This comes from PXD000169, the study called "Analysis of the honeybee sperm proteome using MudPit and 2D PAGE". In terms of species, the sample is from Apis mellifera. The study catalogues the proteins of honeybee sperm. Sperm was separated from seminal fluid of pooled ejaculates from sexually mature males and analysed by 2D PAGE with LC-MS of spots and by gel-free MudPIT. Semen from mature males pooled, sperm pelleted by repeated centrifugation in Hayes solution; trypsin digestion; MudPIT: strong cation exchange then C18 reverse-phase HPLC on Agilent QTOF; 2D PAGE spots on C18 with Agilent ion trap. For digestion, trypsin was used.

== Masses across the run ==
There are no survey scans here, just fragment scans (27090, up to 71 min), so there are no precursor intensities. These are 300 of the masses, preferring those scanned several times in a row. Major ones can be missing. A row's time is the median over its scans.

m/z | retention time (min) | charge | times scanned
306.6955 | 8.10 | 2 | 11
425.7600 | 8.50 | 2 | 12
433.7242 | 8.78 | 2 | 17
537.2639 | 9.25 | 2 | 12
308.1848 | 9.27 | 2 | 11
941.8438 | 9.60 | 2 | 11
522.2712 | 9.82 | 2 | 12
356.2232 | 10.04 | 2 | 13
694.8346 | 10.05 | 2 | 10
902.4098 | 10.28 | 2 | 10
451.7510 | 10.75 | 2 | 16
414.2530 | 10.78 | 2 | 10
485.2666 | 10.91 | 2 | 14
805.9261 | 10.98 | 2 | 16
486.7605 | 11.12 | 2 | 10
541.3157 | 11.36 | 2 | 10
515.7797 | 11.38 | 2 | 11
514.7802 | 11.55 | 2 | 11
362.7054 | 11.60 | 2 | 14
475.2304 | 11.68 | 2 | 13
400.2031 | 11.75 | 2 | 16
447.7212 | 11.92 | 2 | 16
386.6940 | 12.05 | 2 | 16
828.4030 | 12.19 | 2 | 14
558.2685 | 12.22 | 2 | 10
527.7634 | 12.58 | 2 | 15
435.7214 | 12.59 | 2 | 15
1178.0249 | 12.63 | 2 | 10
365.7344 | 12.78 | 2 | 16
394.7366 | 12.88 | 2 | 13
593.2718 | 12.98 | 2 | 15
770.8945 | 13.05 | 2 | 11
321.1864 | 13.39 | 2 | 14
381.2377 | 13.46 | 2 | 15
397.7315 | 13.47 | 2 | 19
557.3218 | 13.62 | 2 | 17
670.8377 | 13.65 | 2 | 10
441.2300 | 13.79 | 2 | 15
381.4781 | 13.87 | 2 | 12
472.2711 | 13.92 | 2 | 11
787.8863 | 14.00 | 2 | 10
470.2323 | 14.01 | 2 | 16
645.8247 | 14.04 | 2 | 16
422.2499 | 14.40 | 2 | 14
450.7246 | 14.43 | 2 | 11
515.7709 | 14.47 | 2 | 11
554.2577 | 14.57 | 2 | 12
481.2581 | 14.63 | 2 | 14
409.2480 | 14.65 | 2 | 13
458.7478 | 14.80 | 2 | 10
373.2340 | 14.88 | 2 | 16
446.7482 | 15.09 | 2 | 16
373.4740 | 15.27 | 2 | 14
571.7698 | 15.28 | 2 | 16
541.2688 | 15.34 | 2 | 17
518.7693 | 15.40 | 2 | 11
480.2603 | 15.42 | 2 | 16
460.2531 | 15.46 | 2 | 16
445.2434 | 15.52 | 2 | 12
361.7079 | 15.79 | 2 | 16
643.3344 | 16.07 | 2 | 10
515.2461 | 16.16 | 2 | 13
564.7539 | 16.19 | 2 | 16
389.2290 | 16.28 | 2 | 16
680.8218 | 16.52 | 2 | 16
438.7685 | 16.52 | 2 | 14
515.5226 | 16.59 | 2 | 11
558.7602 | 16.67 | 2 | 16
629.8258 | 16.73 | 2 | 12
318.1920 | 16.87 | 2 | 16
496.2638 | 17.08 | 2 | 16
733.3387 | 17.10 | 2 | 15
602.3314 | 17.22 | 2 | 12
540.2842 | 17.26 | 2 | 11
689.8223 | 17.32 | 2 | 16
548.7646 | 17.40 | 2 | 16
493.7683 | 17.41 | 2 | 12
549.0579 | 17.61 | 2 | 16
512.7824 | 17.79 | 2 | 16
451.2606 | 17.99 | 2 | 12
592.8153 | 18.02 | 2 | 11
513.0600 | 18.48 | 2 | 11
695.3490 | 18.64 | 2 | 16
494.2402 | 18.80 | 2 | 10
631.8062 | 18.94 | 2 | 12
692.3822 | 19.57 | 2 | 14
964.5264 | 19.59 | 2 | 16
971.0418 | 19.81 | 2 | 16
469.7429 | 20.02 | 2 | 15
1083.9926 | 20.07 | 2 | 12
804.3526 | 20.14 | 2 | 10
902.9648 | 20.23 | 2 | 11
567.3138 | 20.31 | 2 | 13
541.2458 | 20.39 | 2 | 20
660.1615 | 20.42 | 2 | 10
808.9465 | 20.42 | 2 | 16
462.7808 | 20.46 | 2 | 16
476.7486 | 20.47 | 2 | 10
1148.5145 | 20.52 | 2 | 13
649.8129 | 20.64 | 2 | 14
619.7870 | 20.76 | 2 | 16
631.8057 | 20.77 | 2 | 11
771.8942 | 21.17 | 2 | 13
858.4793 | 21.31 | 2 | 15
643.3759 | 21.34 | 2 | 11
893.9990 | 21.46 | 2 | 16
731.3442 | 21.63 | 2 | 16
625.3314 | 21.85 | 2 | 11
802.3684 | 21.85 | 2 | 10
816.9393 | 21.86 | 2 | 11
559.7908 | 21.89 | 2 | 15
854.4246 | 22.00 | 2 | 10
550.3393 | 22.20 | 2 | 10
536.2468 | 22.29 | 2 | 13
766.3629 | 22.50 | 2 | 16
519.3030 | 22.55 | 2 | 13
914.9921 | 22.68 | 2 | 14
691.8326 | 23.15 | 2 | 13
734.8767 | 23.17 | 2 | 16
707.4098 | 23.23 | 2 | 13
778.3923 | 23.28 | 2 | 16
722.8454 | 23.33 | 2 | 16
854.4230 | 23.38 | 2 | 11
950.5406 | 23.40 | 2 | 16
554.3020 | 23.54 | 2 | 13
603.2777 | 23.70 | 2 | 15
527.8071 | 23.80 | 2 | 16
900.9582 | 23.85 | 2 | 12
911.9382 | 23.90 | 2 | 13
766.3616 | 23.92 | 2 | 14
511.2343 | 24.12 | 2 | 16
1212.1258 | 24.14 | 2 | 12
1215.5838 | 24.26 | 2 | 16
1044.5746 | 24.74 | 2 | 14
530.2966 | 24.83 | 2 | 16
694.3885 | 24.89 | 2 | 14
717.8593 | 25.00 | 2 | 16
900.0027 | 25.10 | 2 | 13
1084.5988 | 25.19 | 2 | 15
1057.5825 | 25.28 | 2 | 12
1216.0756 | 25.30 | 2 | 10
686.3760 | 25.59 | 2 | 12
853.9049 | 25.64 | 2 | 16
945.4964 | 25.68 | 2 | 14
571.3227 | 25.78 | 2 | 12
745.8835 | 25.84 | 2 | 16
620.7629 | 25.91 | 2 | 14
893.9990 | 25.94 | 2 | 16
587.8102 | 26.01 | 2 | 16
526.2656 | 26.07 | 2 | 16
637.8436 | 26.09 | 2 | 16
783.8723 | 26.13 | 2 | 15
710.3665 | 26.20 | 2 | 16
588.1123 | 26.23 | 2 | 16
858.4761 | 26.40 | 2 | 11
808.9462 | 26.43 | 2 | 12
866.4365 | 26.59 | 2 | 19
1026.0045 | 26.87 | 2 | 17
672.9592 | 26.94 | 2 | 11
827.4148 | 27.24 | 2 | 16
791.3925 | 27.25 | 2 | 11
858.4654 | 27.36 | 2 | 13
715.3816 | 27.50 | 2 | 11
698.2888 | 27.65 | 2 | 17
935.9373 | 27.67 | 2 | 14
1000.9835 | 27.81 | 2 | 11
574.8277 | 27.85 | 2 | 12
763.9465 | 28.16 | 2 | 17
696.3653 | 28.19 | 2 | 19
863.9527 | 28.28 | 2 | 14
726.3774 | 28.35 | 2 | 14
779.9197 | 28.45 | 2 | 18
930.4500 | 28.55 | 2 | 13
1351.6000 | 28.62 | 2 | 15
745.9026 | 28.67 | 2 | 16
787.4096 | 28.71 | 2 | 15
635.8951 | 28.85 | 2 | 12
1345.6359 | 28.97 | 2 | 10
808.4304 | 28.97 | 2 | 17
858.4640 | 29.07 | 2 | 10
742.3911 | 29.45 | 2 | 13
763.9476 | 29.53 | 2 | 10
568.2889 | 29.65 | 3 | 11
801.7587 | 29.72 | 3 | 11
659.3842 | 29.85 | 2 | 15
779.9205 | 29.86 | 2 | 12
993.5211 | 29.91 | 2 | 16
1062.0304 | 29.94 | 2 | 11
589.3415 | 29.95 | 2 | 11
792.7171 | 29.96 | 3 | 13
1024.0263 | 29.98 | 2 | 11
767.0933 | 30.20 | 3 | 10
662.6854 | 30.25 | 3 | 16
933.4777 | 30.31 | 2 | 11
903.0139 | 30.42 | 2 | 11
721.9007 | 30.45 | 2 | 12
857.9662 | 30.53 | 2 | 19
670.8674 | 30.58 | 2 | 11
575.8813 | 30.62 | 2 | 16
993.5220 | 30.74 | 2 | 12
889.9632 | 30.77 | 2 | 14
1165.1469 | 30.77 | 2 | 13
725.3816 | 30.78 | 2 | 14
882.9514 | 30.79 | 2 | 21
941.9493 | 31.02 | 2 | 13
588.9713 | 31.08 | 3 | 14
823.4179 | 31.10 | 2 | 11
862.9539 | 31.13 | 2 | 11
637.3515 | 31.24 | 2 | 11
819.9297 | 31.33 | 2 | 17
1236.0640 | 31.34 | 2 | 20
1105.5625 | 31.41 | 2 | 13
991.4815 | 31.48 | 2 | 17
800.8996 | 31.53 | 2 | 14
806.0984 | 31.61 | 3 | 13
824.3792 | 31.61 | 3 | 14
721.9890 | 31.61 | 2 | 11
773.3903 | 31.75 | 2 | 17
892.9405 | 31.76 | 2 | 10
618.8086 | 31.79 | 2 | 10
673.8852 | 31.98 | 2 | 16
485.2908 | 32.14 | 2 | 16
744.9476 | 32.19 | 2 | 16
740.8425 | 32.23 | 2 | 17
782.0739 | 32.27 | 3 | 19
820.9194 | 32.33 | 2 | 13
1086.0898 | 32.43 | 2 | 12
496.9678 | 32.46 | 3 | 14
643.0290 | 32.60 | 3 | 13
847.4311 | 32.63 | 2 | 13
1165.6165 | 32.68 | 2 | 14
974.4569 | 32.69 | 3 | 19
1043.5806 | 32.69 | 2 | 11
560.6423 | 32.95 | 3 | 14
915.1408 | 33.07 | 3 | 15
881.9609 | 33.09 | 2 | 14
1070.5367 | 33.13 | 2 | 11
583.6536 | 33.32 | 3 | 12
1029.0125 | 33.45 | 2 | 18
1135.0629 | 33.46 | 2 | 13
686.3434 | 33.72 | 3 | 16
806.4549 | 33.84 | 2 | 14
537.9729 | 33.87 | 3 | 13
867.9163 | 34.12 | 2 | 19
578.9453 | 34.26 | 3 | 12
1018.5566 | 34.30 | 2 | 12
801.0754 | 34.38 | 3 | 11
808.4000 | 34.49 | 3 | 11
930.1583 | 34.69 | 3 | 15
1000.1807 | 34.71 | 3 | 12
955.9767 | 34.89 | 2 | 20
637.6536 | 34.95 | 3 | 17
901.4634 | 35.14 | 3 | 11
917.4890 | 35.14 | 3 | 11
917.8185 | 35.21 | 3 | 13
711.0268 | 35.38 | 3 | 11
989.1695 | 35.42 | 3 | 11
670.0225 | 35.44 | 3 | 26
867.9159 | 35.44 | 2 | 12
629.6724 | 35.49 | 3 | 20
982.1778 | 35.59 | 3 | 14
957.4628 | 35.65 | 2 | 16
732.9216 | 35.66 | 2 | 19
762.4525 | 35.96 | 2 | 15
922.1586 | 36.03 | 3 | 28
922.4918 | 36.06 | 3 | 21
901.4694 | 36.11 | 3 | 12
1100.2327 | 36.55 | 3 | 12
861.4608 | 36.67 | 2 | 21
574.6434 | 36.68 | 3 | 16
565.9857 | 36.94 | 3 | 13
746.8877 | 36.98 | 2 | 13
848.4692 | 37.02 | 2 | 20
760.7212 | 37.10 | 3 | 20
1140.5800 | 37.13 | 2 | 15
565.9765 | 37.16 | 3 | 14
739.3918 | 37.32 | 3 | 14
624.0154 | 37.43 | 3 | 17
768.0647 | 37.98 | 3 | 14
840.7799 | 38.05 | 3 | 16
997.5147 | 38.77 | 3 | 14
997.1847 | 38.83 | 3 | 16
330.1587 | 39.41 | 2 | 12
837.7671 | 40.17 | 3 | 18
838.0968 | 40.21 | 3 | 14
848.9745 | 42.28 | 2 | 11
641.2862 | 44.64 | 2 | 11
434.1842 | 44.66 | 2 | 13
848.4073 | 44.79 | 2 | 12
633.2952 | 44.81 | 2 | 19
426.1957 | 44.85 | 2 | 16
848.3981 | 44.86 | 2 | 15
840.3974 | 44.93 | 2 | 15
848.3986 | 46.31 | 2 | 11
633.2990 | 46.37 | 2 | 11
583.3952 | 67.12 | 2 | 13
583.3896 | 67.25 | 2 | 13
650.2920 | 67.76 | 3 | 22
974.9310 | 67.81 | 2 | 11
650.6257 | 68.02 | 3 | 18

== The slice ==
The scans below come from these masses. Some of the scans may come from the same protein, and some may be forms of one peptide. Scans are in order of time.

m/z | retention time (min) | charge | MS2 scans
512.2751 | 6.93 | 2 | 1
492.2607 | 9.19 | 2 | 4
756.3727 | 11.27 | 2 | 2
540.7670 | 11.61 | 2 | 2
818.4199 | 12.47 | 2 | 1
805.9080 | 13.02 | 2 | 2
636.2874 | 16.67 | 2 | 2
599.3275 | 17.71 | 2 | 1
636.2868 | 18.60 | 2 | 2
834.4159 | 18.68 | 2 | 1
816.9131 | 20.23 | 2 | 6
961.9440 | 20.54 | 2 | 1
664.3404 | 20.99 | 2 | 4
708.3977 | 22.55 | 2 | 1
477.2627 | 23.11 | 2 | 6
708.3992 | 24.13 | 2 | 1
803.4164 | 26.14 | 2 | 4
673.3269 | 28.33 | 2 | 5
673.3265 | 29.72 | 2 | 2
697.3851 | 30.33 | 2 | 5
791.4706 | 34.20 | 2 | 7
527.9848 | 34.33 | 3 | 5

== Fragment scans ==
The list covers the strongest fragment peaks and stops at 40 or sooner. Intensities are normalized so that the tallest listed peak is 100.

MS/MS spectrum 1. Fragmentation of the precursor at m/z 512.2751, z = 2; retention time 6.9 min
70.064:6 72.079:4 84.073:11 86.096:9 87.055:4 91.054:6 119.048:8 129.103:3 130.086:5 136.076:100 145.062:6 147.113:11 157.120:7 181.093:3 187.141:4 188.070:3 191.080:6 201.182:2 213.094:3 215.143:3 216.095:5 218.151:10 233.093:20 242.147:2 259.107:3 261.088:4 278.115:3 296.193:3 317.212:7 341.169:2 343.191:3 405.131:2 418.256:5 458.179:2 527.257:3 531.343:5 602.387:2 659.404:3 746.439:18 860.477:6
Assignments: 147.113 is y1+ | 218.151 is y2+ | 317.212 is y3+ | 418.256 is y4+ | 531.343 is y5+ | 602.387 is y6+ | 659.404 is y7+ | 746.439 is y8+ | 860.477 is y9+ | 278.115 is b2+ | 129.103 is y1-H2O+ | 130.086 is y1-NH3+ | 261.088 is b2-NH3+ | 405.131 is b4-NH3+ | 145.062 is internal-SG | 187.141 is internal-LT-CO | 215.143 is internal-LT | 216.095 is internal-SGA | 242.147 is internal-GAL | 259.107 is internal-NSG | 343.191 is internal-GALT | 72.079 is V immonium | 86.096 is L/I immonium | 87.055 is N immonium | 136.076 is Y immonium
Peptide: YNSGALTVAK
Estimated confidence: high

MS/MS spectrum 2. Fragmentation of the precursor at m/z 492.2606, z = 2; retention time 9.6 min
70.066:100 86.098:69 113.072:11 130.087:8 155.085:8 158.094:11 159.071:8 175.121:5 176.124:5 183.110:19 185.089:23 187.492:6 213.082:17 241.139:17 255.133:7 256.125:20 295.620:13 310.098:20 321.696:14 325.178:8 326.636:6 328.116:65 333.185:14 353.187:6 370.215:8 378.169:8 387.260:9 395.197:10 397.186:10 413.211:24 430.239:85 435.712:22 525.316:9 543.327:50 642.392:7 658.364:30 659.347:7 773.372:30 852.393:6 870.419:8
Assignments: 175.121 is y1+ | 333.185 is y3+ | 430.239 is y4+ | 543.327 is y5+ | 658.364 is y6+ | 773.372 is y7+ | 870.419 is y8+ | 435.712 is y8++ | 158.094 is y1-NH3+ | 413.211 is y4-NH3+ | 525.316 is y5-H2O+ | 852.393 is y8-H2O+ | 185.089 is internal-PD-CO | 213.082 is internal-PD | 256.125 is internal-PGT | 328.116 is internal-PDD | 70.066 is P immonium | 86.098 is L/I immonium
Peptide: IPDDIPGTR
Estimated confidence: high

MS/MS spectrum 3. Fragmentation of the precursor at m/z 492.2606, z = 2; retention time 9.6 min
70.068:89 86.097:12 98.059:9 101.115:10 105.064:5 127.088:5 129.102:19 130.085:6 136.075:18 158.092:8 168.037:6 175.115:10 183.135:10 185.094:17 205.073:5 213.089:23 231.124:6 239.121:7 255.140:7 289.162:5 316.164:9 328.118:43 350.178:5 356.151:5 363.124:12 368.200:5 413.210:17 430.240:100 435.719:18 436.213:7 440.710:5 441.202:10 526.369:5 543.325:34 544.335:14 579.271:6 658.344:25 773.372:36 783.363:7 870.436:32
Same precursor as scan 2 and at about the same time. The peaks in common include that scan's y1+, y4+, y5+, y7+, y8+ and y8++.
Assignments: 175.115 is y1+ | 430.240 is y4+ | 543.325 is y5+ | 658.344 is y6+ | 773.372 is y7+ | 870.436 is y8+ | 435.719 is y8++ | 441.202 is b4+ | 158.092 is y1-NH3+ | 316.164 is y3-NH3+ | 413.210 is y4-NH3+ | 185.094 is internal-PD-CO | 213.089 is internal-PD | 328.118 is internal-PDD | 70.068 is P immonium | 86.097 is L/I immonium | 436.213 is y8++ 13C | 544.335 is y5+ 13C
Peptide: IPDDIPGTR
Estimated confidence: high

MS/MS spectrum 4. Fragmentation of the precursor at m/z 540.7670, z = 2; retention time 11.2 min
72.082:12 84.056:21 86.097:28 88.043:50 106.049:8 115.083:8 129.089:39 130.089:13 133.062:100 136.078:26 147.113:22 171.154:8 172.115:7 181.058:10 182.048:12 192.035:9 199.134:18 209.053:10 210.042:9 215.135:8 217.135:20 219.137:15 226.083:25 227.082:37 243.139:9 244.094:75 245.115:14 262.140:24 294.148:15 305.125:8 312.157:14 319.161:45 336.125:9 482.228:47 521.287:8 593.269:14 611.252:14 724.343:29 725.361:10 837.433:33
Assignments: 147.113 is y1+ | 262.140 is y2+ | 319.161 is y3+ | 482.228 is y4+ | 724.343 is y6+ | 837.433 is y7+ | 244.094 is b2+ | 130.089 is y1-NH3+ | 245.115 is y2-NH3+ | 593.269 is y5-H2O+ | 226.083 is b2-H2O+ | 336.125 is internal-YGD | 86.097 is L/I immonium | 136.078 is Y immonium
Peptide: DQILEYGDK
Estimated confidence: fairly high

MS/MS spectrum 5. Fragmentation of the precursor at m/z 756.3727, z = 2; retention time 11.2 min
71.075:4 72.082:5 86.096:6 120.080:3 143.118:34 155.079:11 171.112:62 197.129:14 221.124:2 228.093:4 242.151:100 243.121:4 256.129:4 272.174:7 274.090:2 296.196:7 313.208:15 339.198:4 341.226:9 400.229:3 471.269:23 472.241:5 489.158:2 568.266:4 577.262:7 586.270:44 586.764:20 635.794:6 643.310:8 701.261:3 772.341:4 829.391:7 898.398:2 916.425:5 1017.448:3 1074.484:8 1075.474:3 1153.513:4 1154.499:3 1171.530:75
Assignments: 272.174 is y2+ | 400.229 is y3+ | 471.269 is y4+ | 643.310 is y6+ | 772.341 is y7+ | 829.391 is y8+ | 916.425 is y9+ | 1017.448 is y10+ | 1074.484 is y11+ | 1171.530 is y12+ | 586.270 is y12++ | 635.794 is y13++ | 171.112 is b2+ | 242.151 is b3+ | 341.226 is b4+ | 568.266 is y5-H2O+ | 898.398 is y9-H2O+ | 1153.513 is y12-H2O+ | 1154.499 is y12-NH3+ | 577.262 is y12-H2O++ | 143.118 is a2+ | 155.079 is internal-PG | 197.129 is internal-VP | 256.129 is internal-PGT | 72.082 is V immonium | 86.096 is L/I immonium | 586.764 is y12++ 13C | 1075.474 is y11+ 13C
Peptide: GIAVPGTSGEGDAQPR
Estimated confidence: high

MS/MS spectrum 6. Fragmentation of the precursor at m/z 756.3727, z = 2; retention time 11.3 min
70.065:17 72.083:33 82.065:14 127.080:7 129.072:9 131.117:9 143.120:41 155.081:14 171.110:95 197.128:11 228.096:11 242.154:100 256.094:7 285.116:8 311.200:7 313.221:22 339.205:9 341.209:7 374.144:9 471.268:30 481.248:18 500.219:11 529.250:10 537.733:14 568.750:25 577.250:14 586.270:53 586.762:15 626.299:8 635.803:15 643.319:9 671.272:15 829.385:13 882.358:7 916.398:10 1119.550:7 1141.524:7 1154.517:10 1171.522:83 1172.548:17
The same precursor as scan 5 and at about the same time. The peaks in common include scan 5's b2+, b3+, y4+, y6+, y8+, y12+, y12++ and y13++.
Assignments: 471.268 is y4+ | 643.319 is y6+ | 829.385 is y8+ | 916.398 is y9+ | 537.733 is y11++ | 1171.522 is y12+ | 586.270 is y12++ | 635.803 is y13++ | 171.110 is b2+ | 242.154 is b3+ | 341.209 is b4+ | 626.299 is y6-NH3+ | 500.219 is y10-H2O++ | 529.250 is y11-NH3++ | 1154.517 is y12-NH3+ | 577.250 is y12-H2O++ | 143.120 is a2+ | 313.221 is a4+ | 155.081 is internal-PG | 197.128 is internal-VP | 70.065 is P immonium | 72.083 is V immonium | 586.762 is y12++ 13C
Peptide: GIAVPGTSGEGDAQPR
Estimated confidence: high

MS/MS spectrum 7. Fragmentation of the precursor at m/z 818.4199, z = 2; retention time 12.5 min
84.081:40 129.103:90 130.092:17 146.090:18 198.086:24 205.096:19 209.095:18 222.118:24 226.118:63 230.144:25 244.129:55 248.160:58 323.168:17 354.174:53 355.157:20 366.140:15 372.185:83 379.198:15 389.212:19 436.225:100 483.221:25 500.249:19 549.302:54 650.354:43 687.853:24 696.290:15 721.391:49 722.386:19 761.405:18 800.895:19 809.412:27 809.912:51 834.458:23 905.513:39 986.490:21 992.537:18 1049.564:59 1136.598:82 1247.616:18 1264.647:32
Assignments: 248.160 is y2+ | 379.198 is y3+ | 436.225 is y4+ | 549.302 is y5+ | 650.354 is y6+ | 721.391 is y7+ | 834.458 is y8+ | 905.513 is y9+ | 992.537 is y10+ | 1049.564 is y11+ | 1136.598 is y12+ | 1264.647 is y13+ | 244.129 is b2+ | 372.185 is b3+ | 500.249 is b4+ | 986.490 is b10+ | 129.103 is y1-H2O+ | 230.144 is y2-H2O+ | 1247.616 is y13-NH3+ | 687.853 is y14-H2O++ | 226.118 is b2-H2O+ | 354.174 is b3-H2O+ | 355.157 is b3-NH3+ | 483.221 is b4-NH3+ | 809.412 is precursor-H2O++ | 809.912 is precursor-NH3++ | 84.081 is K-NH3 immonium | 722.386 is y7+ 13C
Peptide: DKQQSGSALATLGMTK
Estimated confidence: high

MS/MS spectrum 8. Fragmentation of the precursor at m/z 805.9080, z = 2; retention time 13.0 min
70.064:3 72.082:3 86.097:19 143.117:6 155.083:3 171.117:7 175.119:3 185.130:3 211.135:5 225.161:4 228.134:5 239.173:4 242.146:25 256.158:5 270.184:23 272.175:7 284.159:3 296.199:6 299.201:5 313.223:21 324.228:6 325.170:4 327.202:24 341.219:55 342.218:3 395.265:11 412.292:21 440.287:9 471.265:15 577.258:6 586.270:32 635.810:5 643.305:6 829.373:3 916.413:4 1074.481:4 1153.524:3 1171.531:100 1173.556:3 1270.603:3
Compared with scan 5, the neutral mass is about 99.07 Da heavier. Shared peaks include that scan's y2+, y4+, y6+, y8+, y9+, y11+, y12+ and y12++. Shifted by that mass: that scan's b2+ to 270.184 (b3+ here), b3+ to 341.219 (b4+ here), b4+ to 440.287 (b5+ here).
Assignments: 175.119 is y1+ | 272.175 is y2+ | 471.265 is y4+ | 643.305 is y6+ | 829.373 is y8+ | 916.413 is y9+ | 1074.481 is y11+ | 1171.531 is y12+ | 586.270 is y12++ | 1270.603 is y13+ | 635.810 is y13++ | 270.184 is b3+ | 341.219 is b4+ | 440.287 is b5+ | 1153.524 is y12-H2O+ | 577.258 is y12-H2O++ | 313.223 is a4+ | 412.292 is a5+ | 155.083 is internal-PG | 185.130 is internal-IA | 242.146 is internal-GIA | 70.064 is P immonium | 72.082 is V immonium | 86.097 is L/I immonium | 342.218 is b4+ 13C
Peptide: VGIAVPGTSGEGDAQPR
Estimated confidence: high

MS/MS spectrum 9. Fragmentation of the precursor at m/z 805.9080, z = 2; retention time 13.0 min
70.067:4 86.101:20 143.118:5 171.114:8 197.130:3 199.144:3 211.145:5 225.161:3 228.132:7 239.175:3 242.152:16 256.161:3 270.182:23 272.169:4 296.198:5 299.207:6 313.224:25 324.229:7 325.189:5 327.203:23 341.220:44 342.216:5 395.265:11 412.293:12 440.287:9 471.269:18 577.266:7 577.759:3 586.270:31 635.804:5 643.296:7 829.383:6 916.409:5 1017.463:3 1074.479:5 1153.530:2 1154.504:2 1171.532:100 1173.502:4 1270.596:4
The same precursor as scan 8 and at about the same time. Recurring here: scan 8's y4+, y8+, y9+, y11+, y12+, y12++, y13+ and y13++.
Assignments: 272.169 is y2+ | 471.269 is y4+ | 829.383 is y8+ | 916.409 is y9+ | 1017.463 is y10+ | 1074.479 is y11+ | 1171.532 is y12+ | 586.270 is y12++ | 1270.596 is y13+ | 635.804 is y13++ | 270.182 is b3+ | 341.220 is b4+ | 440.287 is b5+ | 1153.530 is y12-H2O+ | 1154.504 is y12-NH3+ | 577.266 is y12-H2O++ | 577.759 is y12-NH3++ | 313.224 is a4+ | 412.293 is a5+ | 143.118 is internal-GI-CO | 171.114 is internal-GI | 197.130 is internal-VP | 242.152 is internal-GIA | 325.189 is internal-AVPG | 70.067 is P immonium
Peptide: VGIAVPGTSGEGDAQPR
Estimated confidence: high

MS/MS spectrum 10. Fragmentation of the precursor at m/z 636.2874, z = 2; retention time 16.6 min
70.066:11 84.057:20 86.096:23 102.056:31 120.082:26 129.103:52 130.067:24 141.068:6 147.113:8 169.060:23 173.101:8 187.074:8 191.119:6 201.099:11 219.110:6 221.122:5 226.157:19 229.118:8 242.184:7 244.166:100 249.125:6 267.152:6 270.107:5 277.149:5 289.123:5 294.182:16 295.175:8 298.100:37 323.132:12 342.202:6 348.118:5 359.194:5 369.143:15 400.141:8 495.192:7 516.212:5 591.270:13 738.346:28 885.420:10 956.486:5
Assignments: 147.113 is y1+ | 244.166 is y2+ | 359.194 is y3+ | 591.270 is y5+ | 738.346 is y6+ | 885.420 is y7+ | 956.486 is y8+ | 187.074 is b2+ | 129.103 is y1-H2O+ | 226.157 is y2-H2O+ | 169.060 is b2-H2O+ | 298.100 is b3-H2O+ | 369.143 is b4-H2O+ | 516.212 is b5-H2O+ | 102.056 is a1+ | 191.119 is internal-AF-CO | 219.110 is internal-AF | 249.125 is internal-FT | 348.118 is internal-TMD | 495.192 is internal-FTMD | 70.066 is P immonium | 120.082 is F immonium
Peptide: EGEAFFTMDPK
Estimated confidence: high

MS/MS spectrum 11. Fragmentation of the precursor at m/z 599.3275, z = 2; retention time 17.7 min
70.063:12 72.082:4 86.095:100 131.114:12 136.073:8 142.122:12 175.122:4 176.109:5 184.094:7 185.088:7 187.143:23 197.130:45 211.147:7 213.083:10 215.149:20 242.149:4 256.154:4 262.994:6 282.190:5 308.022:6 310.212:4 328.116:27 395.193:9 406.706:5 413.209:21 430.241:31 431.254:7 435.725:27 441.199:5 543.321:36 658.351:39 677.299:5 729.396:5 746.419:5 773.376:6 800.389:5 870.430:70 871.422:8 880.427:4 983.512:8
Relative to scan 2, the neutral mass is about 214.13 Da heavier. Shared peaks include that scan's y1+, y4+, y5+, y6+, y7+ and y8+.
Assignments: 175.122 is y1+ | 430.241 is y4+ | 543.321 is y5+ | 658.351 is y6+ | 773.376 is y7+ | 870.430 is y8+ | 983.512 is y9+ | 413.209 is y4-NH3+ | 197.130 is b2-H2O+ | 310.212 is b3-H2O+ | 187.143 is a2+ | 185.088 is internal-PD-CO | 211.147 is internal-IP | 213.083 is internal-PD | 328.116 is internal-PDD | 441.199 is internal-IPDD | 70.063 is P immonium | 86.095 is L/I immonium | 871.422 is y8+ 13C
Peptide: ITIPDDIPGTR
Estimated confidence: high

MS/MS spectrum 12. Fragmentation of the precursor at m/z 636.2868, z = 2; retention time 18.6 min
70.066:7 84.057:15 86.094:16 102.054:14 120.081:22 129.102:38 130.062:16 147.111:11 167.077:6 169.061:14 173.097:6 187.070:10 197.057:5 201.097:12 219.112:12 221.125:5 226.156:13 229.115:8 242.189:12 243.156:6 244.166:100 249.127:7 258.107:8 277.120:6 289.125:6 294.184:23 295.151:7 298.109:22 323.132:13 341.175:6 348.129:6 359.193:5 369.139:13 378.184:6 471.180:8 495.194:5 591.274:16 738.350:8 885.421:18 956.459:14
Same precursor as scan 10, but 2 min later. Shared peaks include scan 10's b2+, y1+, y2+, y3+, y5+, y6+ and y7+.
Assignments: 147.111 is y1+ | 244.166 is y2+ | 359.193 is y3+ | 591.274 is y5+ | 738.350 is y6+ | 885.421 is y7+ | 956.459 is y8+ | 187.070 is b2+ | 129.102 is y1-H2O+ | 226.156 is y2-H2O+ | 169.061 is b2-H2O+ | 298.109 is b3-H2O+ | 369.139 is b4-H2O+ | 102.054 is a1+ | 219.112 is internal-AF | 221.125 is internal-FT-CO | 249.127 is internal-FT | 258.107 is internal-GEA | 348.129 is internal-TMD | 495.194 is internal-FTMD | 70.066 is P immonium | 120.081 is F immonium
Peptide: EGEAFFTMDPK
Estimated confidence: high

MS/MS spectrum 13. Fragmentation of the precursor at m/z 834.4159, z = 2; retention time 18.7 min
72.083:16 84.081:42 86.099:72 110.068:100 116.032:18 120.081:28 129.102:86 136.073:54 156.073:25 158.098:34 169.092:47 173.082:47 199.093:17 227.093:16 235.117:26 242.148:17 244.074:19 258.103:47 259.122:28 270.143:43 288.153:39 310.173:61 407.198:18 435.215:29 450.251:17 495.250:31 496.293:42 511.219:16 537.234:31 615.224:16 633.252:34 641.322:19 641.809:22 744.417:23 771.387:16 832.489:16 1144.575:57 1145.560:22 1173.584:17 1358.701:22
Assignments: 310.173 is y2+ | 495.250 is y4+ | 771.387 is y6+ | 1144.575 is y9+ | 641.322 is y10++ | 288.153 is b3+ | 1173.584 is b10+ | 1358.701 is b12+ | 129.102 is y1-H2O+ | 407.198 is y3-NH3+ | 270.143 is b3-H2O+ | 511.219 is internal-HPEF | 537.234 is internal-PEFY | 72.083 is V immonium | 84.081 is K-NH3 immonium | 86.099 is L/I immonium | 110.068 is H immonium | 120.081 is F immonium | 136.073 is Y immonium | 1145.560 is y9+ 13C
Peptide: SSLVHPEFYIANYK
Estimated confidence: fairly high

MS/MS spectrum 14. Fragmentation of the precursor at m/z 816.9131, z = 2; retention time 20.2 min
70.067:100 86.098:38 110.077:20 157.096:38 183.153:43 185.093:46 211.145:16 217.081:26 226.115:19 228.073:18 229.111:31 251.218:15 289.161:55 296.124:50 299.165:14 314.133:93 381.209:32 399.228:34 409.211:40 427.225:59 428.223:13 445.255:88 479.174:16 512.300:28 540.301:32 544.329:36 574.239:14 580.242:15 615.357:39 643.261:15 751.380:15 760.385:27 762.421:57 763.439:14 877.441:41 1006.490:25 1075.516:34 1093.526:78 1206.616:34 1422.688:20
Assignments: 289.161 is y2+ | 445.255 is y4+ | 544.329 is y5+ | 615.357 is y6+ | 762.421 is y7+ | 877.441 is y8+ | 1006.490 is y9+ | 1093.526 is y10+ | 1206.616 is y11+ | 1422.688 is y13+ | 760.385 is y14++ | 211.145 is b2+ | 427.225 is b4+ | 540.301 is b5+ | 428.223 is y4-NH3+ | 1075.516 is y10-H2O+ | 751.380 is y14-H2O++ | 409.211 is b4-H2O+ | 183.153 is a2+ | 399.228 is a4+ | 157.096 is internal-VG | 185.093 is internal-PS | 217.081 is internal-SE | 296.124 is internal-PSE-H2O | 314.133 is internal-PSE | 479.174 is internal-SEDF | 70.067 is P immonium | 86.098 is L/I immonium
Peptide: LPSEISEDFAVGVNR
Estimated confidence: high

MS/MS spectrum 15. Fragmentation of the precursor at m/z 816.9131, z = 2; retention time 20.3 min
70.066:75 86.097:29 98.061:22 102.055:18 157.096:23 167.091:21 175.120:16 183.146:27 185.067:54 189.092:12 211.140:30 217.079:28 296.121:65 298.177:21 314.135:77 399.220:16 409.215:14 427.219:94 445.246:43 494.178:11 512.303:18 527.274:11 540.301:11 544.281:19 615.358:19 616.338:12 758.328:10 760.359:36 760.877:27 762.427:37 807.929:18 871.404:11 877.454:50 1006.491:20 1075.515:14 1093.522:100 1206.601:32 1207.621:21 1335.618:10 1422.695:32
Same precursor as scan 14 and at about the same time. Recurring here: that scan's y4+, y6+, y7+, y8+, y9+, y10+, y11+ and y13+.
Assignments: 175.120 is y1+ | 445.246 is y4+ | 615.358 is y6+ | 762.427 is y7+ | 877.454 is y8+ | 1006.491 is y9+ | 1093.522 is y10+ | 1206.601 is y11+ | 1335.618 is y12+ | 1422.695 is y13+ | 760.359 is y14++ | 211.140 is b2+ | 298.177 is b3+ | 427.219 is b4+ | 540.301 is b5+ | 871.404 is b8+ | 1075.515 is y10-H2O+ | 409.215 is b4-H2O+ | 183.146 is a2+ | 399.220 is a4+ | 512.303 is a5+ | 807.929 is precursor-H2O++ | 157.096 is internal-VG | 217.079 is internal-SE | 296.121 is internal-PSE-H2O | 314.135 is internal-PSE | 70.066 is P immonium | 86.097 is L/I immonium | 102.055 is E immonium | 1207.621 is y11+ 13C
Peptide: LPSEISEDFAVGVNR
Estimated confidence: high

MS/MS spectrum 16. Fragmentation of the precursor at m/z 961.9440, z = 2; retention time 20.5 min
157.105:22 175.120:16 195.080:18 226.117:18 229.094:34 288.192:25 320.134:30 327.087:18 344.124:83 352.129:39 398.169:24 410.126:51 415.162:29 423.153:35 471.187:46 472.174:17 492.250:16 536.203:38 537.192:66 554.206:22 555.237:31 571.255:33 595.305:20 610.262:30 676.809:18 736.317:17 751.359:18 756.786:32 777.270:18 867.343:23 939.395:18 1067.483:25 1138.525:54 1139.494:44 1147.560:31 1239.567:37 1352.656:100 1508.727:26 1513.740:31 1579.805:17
Assignments: 175.120 is y1+ | 492.250 is y3+ | 1067.483 is y9+ | 1138.525 is y10+ | 1239.567 is y11+ | 1352.656 is y12+ | 1508.727 is y14+ | 1579.805 is y15+ | 229.094 is b2+ | 344.124 is b3+ | 415.162 is b4+ | 472.174 is b5+ | 571.255 is b6+ | 327.087 is b3-NH3+ | 320.134 is internal-TSM
Peptide: NNDAGVITAQGTSMAMWR
Estimated confidence: high

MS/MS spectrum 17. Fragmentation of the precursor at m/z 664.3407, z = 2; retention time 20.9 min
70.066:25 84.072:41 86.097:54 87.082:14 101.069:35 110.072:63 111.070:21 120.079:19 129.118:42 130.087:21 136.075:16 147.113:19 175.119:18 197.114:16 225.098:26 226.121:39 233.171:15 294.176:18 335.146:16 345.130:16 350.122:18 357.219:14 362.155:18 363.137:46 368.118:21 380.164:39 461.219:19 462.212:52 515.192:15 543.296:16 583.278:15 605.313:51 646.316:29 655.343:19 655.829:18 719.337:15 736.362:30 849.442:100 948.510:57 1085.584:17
Assignments: 175.119 is y1+ | 605.313 is y4+ | 736.362 is y5+ | 849.442 is y6+ | 948.510 is y7+ | 1085.584 is y8+ | 543.296 is y8++ | 380.164 is b3+ | 719.337 is y5-NH3+ | 225.098 is b2-H2O+ | 362.155 is b3-H2O+ | 363.137 is b3-NH3+ | 461.219 is b4-H2O+ | 462.212 is b4-NH3+ | 101.069 is a1+ | 655.343 is precursor-H2O++ | 655.829 is precursor-NH3++ | 70.066 is P immonium | 86.097 is L/I immonium | 110.072 is H immonium | 120.079 is F immonium
Peptide: QNHVIMPFWR
Estimated confidence: fairly high

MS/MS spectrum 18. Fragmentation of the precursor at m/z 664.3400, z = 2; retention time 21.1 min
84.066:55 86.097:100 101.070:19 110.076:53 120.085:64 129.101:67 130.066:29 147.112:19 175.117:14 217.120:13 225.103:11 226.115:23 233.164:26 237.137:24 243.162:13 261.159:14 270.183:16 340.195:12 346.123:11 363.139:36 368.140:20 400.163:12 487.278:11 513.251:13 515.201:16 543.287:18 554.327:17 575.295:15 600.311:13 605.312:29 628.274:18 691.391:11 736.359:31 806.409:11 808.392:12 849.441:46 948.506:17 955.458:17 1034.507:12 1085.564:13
The same precursor as scan 17 and at about the same time. Shared peaks include scan 17's y1+, y4+, y5+, y6+, y7+, y8+ and y8++.
Assignments: 175.117 is y1+ | 605.312 is y4+ | 736.359 is y5+ | 849.441 is y6+ | 948.506 is y7+ | 1085.564 is y8+ | 543.287 is y8++ | 600.311 is y9++ | 363.139 is b3-NH3+ | 575.295 is b5-NH3+ | 101.070 is a1+ | 86.097 is L/I immonium
Peptide: QNHVIMPFWR
Estimated confidence: high

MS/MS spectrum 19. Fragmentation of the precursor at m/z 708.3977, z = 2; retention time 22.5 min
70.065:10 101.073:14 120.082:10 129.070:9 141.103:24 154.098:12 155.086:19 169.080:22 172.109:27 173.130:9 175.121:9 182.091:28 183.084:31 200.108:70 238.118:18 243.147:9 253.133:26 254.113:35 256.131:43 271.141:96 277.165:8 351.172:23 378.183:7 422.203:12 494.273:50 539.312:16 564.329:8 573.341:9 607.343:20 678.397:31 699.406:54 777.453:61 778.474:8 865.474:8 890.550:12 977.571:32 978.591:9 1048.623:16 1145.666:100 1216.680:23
Assignments: 175.121 is y1+ | 494.273 is y4+ | 607.343 is y5+ | 678.397 is y6+ | 777.453 is y7+ | 890.550 is y8+ | 977.571 is y9+ | 1048.623 is y10+ | 1145.666 is y11+ | 573.341 is y11++ | 1216.680 is y12+ | 200.108 is b2+ | 271.141 is b3+ | 378.183 is y3-NH3+ | 564.329 is y11-H2O++ | 182.091 is b2-H2O+ | 253.133 is b3-H2O+ | 254.113 is b3-NH3+ | 351.172 is b4-NH3+ | 422.203 is b5-NH3+ | 101.073 is a1+ | 172.109 is a2+ | 243.147 is a3+ | 699.406 is precursor-H2O++ | 238.118 is internal-PAS-H2O | 256.131 is internal-PAS | 539.312 is internal-PASIVA | 70.065 is P immonium
Peptide: QAAPASIVAIVYGR
Estimated confidence: high

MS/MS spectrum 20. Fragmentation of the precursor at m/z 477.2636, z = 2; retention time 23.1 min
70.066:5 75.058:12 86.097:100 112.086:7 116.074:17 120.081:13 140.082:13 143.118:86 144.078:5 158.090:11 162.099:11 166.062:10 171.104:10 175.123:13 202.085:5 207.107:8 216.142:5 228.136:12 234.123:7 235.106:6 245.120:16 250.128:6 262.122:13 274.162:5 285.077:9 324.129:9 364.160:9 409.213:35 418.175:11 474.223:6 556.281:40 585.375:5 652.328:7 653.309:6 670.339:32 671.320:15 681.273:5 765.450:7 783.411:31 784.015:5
Assignments: 175.123 is y1+ | 409.213 is y3+ | 556.281 is y4+ | 670.339 is y5+ | 783.411 is y6+ | 158.090 is y1-NH3+ | 245.120 is y2-NH3+ | 652.328 is y5-H2O+ | 653.309 is y5-NH3+ | 143.118 is a2+ | 228.136 is internal-IN | 234.123 is internal-NF-CO | 235.106 is internal-FS | 262.122 is internal-NF | 86.097 is L/I immonium | 112.086 is R-NH3 immonium | 120.081 is F immonium
Peptide: GIINFFSR
Estimated confidence: high

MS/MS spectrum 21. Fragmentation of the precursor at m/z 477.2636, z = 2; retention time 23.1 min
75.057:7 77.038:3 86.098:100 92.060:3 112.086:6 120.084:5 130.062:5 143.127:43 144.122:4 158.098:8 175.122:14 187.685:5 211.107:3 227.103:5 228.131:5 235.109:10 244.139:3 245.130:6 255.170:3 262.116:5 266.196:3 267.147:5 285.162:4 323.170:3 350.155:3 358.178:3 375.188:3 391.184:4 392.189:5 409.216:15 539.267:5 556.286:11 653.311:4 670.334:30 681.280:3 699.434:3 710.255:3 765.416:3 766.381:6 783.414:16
The same precursor as scan 20 and at about the same time. The peaks in common include scan 20's y1+, y3+, y4+, y5+ and y6+.
Assignments: 175.122 is y1+ | 409.216 is y3+ | 556.286 is y4+ | 670.334 is y5+ | 783.414 is y6+ | 158.098 is y1-NH3+ | 244.139 is y2-H2O+ | 245.130 is y2-NH3+ | 392.189 is y3-NH3+ | 539.267 is y4-NH3+ | 653.311 is y5-NH3+ | 765.416 is y6-H2O+ | 766.381 is y6-NH3+ | 266.196 is b3-H2O+ | 228.131 is internal-IN | 235.109 is internal-FS | 262.116 is internal-NF | 86.098 is L/I immonium | 112.086 is R-NH3 immonium
Peptide: GIINFFSR
Estimated confidence: high

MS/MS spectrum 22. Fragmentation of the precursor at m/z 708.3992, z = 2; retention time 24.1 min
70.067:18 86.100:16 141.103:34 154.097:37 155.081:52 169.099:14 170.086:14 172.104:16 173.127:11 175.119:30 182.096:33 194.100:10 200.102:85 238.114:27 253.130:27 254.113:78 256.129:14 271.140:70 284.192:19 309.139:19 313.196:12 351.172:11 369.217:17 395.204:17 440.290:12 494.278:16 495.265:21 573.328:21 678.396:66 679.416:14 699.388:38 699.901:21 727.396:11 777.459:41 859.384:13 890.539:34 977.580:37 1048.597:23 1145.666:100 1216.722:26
Same precursor as scan 19, but 2 min later. Shared peaks include scan 19's y1+, y4+, y6+, y7+, y8+, y9+, y11+ and y11++.
Assignments: 175.119 is y1+ | 395.204 is y3+ | 494.278 is y4+ | 678.396 is y6+ | 777.459 is y7+ | 890.539 is y8+ | 977.580 is y9+ | 1048.597 is y10+ | 1145.666 is y11+ | 573.328 is y11++ | 1216.722 is y12+ | 200.102 is b2+ | 271.140 is b3+ | 182.096 is b2-H2O+ | 253.130 is b3-H2O+ | 254.113 is b3-NH3+ | 351.172 is b4-NH3+ | 172.104 is a2+ | 699.388 is precursor-H2O++ | 699.901 is precursor-NH3++ | 141.103 is internal-AP-CO | 169.099 is internal-AP | 238.114 is internal-PAS-H2O | 256.129 is internal-PAS | 284.192 is internal-IVA | 369.217 is internal-PASI | 70.067 is P immonium
Peptide: QAAPASIVAIVYGR
Estimated confidence: high

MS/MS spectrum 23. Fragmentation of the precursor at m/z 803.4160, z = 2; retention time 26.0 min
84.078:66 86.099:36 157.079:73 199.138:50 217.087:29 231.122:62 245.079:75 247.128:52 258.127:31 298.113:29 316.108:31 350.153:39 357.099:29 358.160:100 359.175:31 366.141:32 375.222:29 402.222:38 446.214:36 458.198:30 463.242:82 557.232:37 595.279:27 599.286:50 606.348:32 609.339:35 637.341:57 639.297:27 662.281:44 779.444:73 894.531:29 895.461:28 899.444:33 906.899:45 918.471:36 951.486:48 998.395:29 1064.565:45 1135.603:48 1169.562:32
Assignments: 375.222 is y3+ | 609.339 is y5+ | 779.444 is y7+ | 951.486 is y9+ | 1064.565 is y10+ | 1135.603 is y11+ | 245.079 is b2+ | 358.160 is b3+ | 637.341 is b6-H2O+ | 217.087 is a2+ | 84.078 is K-NH3 immonium | 86.099 is L/I immonium
Peptide: DEILALGDAVYAEVK
Estimated confidence: high

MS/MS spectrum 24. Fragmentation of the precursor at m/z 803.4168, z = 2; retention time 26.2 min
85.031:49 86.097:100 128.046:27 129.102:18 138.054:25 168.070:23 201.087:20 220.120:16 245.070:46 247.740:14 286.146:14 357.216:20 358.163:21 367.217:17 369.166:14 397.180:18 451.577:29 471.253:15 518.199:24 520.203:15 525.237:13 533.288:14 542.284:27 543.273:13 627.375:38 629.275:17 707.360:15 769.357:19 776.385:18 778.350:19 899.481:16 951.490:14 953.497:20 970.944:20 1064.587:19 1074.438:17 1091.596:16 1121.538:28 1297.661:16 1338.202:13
Same precursor as scan 23 and at about the same time. Shared peaks include that scan's b3+, y9+ and y10+.
Assignments: 951.490 is y9+ | 1064.587 is y10+ | 245.070 is b2+ | 358.163 is b3+ | 471.253 is b4+ | 542.284 is b5+ | 129.102 is y1-H2O+ | 357.216 is y3-H2O+ | 286.146 is internal-LGD | 86.097 is L/I immonium
Peptide: DEILALGDAVYAEVK
Estimated confidence: fairly high

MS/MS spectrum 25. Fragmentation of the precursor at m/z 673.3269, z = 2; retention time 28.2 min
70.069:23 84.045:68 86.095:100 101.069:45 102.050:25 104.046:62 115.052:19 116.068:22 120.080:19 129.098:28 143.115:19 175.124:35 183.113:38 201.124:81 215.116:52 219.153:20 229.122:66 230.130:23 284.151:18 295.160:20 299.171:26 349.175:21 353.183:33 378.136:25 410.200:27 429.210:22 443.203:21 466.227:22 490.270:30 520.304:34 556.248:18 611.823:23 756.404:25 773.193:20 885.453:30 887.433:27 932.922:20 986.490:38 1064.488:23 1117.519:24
Assignments: 175.124 is y1+ | 349.175 is y3+ | 756.404 is y6+ | 885.453 is y7+ | 986.490 is y8+ | 1117.519 is y9+ | 229.122 is b2+ | 443.203 is b4-H2O+ | 201.124 is a2+ | 84.045 is E-H2O immonium | 86.095 is L/I immonium | 120.080 is F immonium | 230.130 is b2+ 13C
Peptide: DIMTEFFLSSR
Estimated confidence: high

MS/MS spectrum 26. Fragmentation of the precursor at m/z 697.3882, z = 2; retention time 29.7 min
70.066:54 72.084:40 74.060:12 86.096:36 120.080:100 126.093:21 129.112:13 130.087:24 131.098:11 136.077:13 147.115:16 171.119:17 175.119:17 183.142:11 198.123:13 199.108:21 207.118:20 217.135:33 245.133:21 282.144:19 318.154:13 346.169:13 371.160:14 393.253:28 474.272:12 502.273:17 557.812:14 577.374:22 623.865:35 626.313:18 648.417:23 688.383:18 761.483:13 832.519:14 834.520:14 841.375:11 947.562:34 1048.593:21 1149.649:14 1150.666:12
Assignments: 147.115 is y1+ | 393.253 is y3+ | 577.374 is y5+ | 648.417 is y6+ | 761.483 is y7+ | 832.519 is y8+ | 947.562 is y9+ | 474.272 is y9++ | 1048.593 is y10+ | 1149.649 is y11+ | 623.865 is y12++ | 245.133 is b2+ | 346.169 is b3+ | 130.087 is y1-NH3+ | 217.135 is a2+ | 688.383 is precursor-H2O++ | 199.108 is internal-PT | 70.066 is P immonium | 72.084 is V immonium | 74.060 is T immonium | 86.096 is L/I immonium | 120.080 is F immonium | 1150.666 is y11+ 13C
Peptide: FPTTDALAALFVK
Estimated confidence: high

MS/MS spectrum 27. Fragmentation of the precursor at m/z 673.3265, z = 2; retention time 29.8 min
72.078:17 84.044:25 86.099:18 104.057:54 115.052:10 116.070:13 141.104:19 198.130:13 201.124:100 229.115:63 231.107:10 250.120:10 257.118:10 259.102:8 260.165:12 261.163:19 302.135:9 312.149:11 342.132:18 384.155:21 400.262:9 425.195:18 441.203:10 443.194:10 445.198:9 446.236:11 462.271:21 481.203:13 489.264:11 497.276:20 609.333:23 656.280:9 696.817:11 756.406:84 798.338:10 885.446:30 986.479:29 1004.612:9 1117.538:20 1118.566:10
The same precursor as scan 25, but 2 min later. Shared peaks include scan 25's b2+, y6+, y7+, y8+ and y9+.
Assignments: 462.271 is y4+ | 609.333 is y5+ | 756.406 is y6+ | 885.446 is y7+ | 986.479 is y8+ | 1117.538 is y9+ | 229.115 is b2+ | 443.194 is b4-H2O+ | 201.124 is a2+ | 261.163 is internal-FL | 84.044 is E-H2O immonium | 86.099 is L/I immonium
Peptide: DIMTEFFLSSR
Estimated confidence: high

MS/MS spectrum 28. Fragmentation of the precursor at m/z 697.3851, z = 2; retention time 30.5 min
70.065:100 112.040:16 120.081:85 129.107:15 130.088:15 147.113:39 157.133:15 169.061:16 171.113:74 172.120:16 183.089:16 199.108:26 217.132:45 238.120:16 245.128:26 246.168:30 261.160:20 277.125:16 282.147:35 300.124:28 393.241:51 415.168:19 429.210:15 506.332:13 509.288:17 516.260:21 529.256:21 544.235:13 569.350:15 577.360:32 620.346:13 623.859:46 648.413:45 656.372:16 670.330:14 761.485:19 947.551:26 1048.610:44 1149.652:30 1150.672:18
Same precursor as scan 26. Shared peaks include scan 26's b2+, y1+, y6+, y7+, y9+, y10+, y11+ and y12++.
Assignments: 147.113 is y1+ | 393.241 is y3+ | 506.332 is y4+ | 577.360 is y5+ | 648.413 is y6+ | 761.485 is y7+ | 947.551 is y9+ | 1048.610 is y10+ | 1149.652 is y11+ | 623.859 is y12++ | 245.128 is b2+ | 130.088 is y1-NH3+ | 429.210 is b4-H2O+ | 544.235 is b5-H2O+ | 217.132 is a2+ | 171.113 is internal-PT-CO | 199.108 is internal-PT | 261.160 is internal-LF | 70.065 is P immonium | 120.081 is F immonium | 172.120 is internal-PT-CO 13C | 1150.672 is y11+ 13C
Peptide: FPTTDALAALFVK
Estimated confidence: high

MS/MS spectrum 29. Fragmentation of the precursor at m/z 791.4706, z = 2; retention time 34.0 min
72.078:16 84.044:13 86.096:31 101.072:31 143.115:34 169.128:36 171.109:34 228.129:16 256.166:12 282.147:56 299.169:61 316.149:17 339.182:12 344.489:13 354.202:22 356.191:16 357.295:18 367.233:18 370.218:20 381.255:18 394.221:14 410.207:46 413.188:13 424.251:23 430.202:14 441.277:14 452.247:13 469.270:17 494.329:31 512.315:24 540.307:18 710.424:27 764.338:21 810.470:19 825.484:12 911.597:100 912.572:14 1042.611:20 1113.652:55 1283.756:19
Assignments: 911.597 is y9+ | 1042.611 is y10+ | 1113.652 is y11+ | 1283.756 is y13+ | 171.109 is b2+ | 299.169 is b3+ | 356.191 is b4+ | 469.270 is b5+ | 540.307 is b6+ | 282.147 is b3-NH3+ | 452.247 is b5-NH3+ | 143.115 is a2+ | 441.277 is a5+ | 512.315 is a6+ | 494.329 is internal-PVIAL | 72.078 is V immonium | 84.044 is Q-NH3 immonium | 86.096 is L/I immonium | 101.072 is Q immonium
Peptide: GIQGLAMPVIALISAK
Estimated confidence: fairly high

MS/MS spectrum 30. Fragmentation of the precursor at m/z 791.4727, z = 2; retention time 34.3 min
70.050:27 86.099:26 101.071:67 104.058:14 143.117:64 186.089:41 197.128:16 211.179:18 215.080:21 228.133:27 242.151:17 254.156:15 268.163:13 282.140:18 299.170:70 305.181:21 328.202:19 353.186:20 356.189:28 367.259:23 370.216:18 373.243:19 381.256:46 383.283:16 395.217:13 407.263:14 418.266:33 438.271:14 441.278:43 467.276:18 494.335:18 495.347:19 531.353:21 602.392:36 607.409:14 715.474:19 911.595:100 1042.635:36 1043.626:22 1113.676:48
Same precursor as scan 29 and at about the same time. Recurring here: scan 29's b3+, b4+, y9+ and y11+.
Assignments: 305.181 is y3+ | 418.266 is y4+ | 531.353 is y5+ | 602.392 is y6+ | 715.474 is y7+ | 911.595 is y9+ | 1042.635 is y10+ | 1113.676 is y11+ | 299.170 is b3+ | 356.189 is b4+ | 282.140 is b3-NH3+ | 143.117 is a2+ | 328.202 is a4+ | 186.089 is internal-QG | 197.128 is internal-PV | 242.151 is internal-IQ | 381.256 is internal-PVIA | 494.335 is internal-PVIAL | 86.099 is L/I immonium | 101.071 is Q immonium | 1043.626 is y10+ 13C
Peptide: GIQGLAMPVIALISAK
Estimated confidence: high

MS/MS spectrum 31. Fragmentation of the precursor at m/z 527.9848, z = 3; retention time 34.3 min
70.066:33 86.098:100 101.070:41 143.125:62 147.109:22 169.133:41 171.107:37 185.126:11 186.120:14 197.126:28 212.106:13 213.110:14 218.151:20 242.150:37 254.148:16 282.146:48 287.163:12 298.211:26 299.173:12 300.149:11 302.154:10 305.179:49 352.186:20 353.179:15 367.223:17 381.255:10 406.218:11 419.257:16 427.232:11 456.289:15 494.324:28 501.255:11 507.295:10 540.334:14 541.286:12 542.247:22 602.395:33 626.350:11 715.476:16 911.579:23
The same neutral mass as scan 30, at another charge and at about the same time. Shared peaks include scan 30's b3+, y3+, y6+, y7+ and y9+.
Assignments: 147.109 is y1+ | 218.151 is y2+ | 305.179 is y3+ | 602.395 is y6+ | 715.476 is y7+ | 911.579 is y9+ | 456.289 is y9++ | 171.107 is b2+ | 299.173 is b3+ | 540.334 is b6+ | 287.163 is y3-H2O+ | 282.146 is b3-NH3+ | 169.133 is internal-PV-CO | 185.126 is internal-LA | 197.126 is internal-PV | 242.150 is internal-IQ | 298.211 is internal-IAL | 381.255 is internal-PVIA | 70.066 is P immonium | 86.098 is L/I immonium | 101.070 is Q immonium
Peptide: GIQGLAMPVIALISAK
Estimated confidence: high

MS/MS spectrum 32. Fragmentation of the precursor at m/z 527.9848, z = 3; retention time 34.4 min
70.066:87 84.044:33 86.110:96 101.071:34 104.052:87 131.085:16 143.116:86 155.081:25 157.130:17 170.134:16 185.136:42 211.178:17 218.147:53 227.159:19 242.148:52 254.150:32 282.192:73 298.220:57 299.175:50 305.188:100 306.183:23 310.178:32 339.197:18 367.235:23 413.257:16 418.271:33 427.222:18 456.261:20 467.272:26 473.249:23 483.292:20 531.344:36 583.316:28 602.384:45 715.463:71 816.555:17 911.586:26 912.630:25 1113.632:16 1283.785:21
Same precursor as scan 31 and at about the same time. Shared peaks include scan 31's b3+, y2+, y6+, y7+ and y9+.
Assignments: 218.147 is y2+ | 305.188 is y3+ | 418.271 is y4+ | 531.344 is y5+ | 602.384 is y6+ | 715.463 is y7+ | 911.586 is y9+ | 1113.632 is y11+ | 1283.785 is y13+ | 299.175 is b3+ | 143.116 is a2+ | 242.148 is internal-IQ | 70.066 is P immonium | 84.044 is Q-NH3 immonium | 101.071 is Q immonium | 104.052 is M immonium
Peptide: GIQGLAMPVIALISAK
Estimated confidence: high

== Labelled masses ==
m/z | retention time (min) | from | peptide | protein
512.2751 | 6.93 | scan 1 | YNSGALTVAK | Uncharacterized protein LOC102654965 (A0A7M7IKL3)
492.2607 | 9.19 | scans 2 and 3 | IPDDIPGTR | Uncharacterized protein LOC102654965 (A0A7M7IKL3)
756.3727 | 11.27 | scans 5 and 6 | GIAVPGTSGEGDAQPR | Uncharacterized protein LOC102654965 (A0A7M7IKL3)
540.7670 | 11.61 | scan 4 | DQILEYGDK | Uncharacterized protein LOC102654965 (A0A7M7IKL3)
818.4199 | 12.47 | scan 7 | DKQQSGSALATLGMTK | Uncharacterized protein LOC102654965 (A0A7M7IKL3)
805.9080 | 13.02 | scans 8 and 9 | VGIAVPGTSGEGDAQPR | Uncharacterized protein LOC102654965 (A0A7M7IKL3)
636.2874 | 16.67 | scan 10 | EGEAFFTMDPK | Uncharacterized protein LOC102654965 (A0A7M7IKL3)
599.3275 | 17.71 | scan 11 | ITIPDDIPGTR | Uncharacterized protein LOC102654965 (A0A7M7IKL3)
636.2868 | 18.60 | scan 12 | EGEAFFTMDPK | Uncharacterized protein LOC102654965 (A0A7M7IKL3)
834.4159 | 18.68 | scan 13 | SSLVHPEFYIANYK | Uncharacterized protein LOC102654965 (A0A7M7IKL3)
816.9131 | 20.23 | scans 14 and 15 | LPSEISEDFAVGVNR | Uncharacterized protein LOC102654965 (A0A7M7IKL3)
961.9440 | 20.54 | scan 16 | NNDAGVITAQGTSMAMWR | Uncharacterized protein LOC102654965 (A0A7M7IKL3)
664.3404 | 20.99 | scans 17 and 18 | QNHVIMPFWR | Uncharacterized protein LOC102654965 (A0A7M7IKL3)
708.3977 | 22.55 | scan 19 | QAAPASIVAIVYGR | Uncharacterized protein LOC102654965 (A0A7M7IKL3)
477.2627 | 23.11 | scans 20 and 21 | GIINFFSR | Uncharacterized protein LOC102654965 (A0A7M7IKL3)
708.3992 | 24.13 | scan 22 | QAAPASIVAIVYGR | Uncharacterized protein LOC102654965 (A0A7M7IKL3)
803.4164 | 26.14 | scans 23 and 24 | DEILALGDAVYAEVK | Uncharacterized protein LOC102654965 (A0A7M7IKL3)
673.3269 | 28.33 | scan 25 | DIMTEFFLSSR | Uncharacterized protein LOC102654965 (A0A7M7IKL3)
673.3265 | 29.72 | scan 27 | DIMTEFFLSSR | Uncharacterized protein LOC102654965 (A0A7M7IKL3)
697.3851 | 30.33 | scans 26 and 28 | FPTTDALAALFVK | Uncharacterized protein LOC102654965 (A0A7M7IKL3)
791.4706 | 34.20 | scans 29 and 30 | GIQGLAMPVIALISAK | Uncharacterized protein LOC102654965 (A0A7M7IKL3)
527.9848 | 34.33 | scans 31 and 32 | GIQGLAMPVIALISAK | Uncharacterized protein LOC102654965 (A0A7M7IKL3)

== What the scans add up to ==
- Scans 1, 2, 3, 4, 5, 6, 7, 8, 9, 10, 11, 12, 13, 14, 15, 16, 17, 18, 19, 20, 21, 22, 23, 24, 25, 26, 27, 28, 29, 30, 31 and 32: 18 peptides of Uncharacterized protein LOC102654965 (102654965, A0A7M7IKL3). These scans cover residues 8-24, 69-82, 95-103, 122-135, 169-186, 405-419, 541-553, 569-579, 612-627, 868-883, 926-940, 975-995, 1150-1160 and 1188-1205 of its 1799 residues.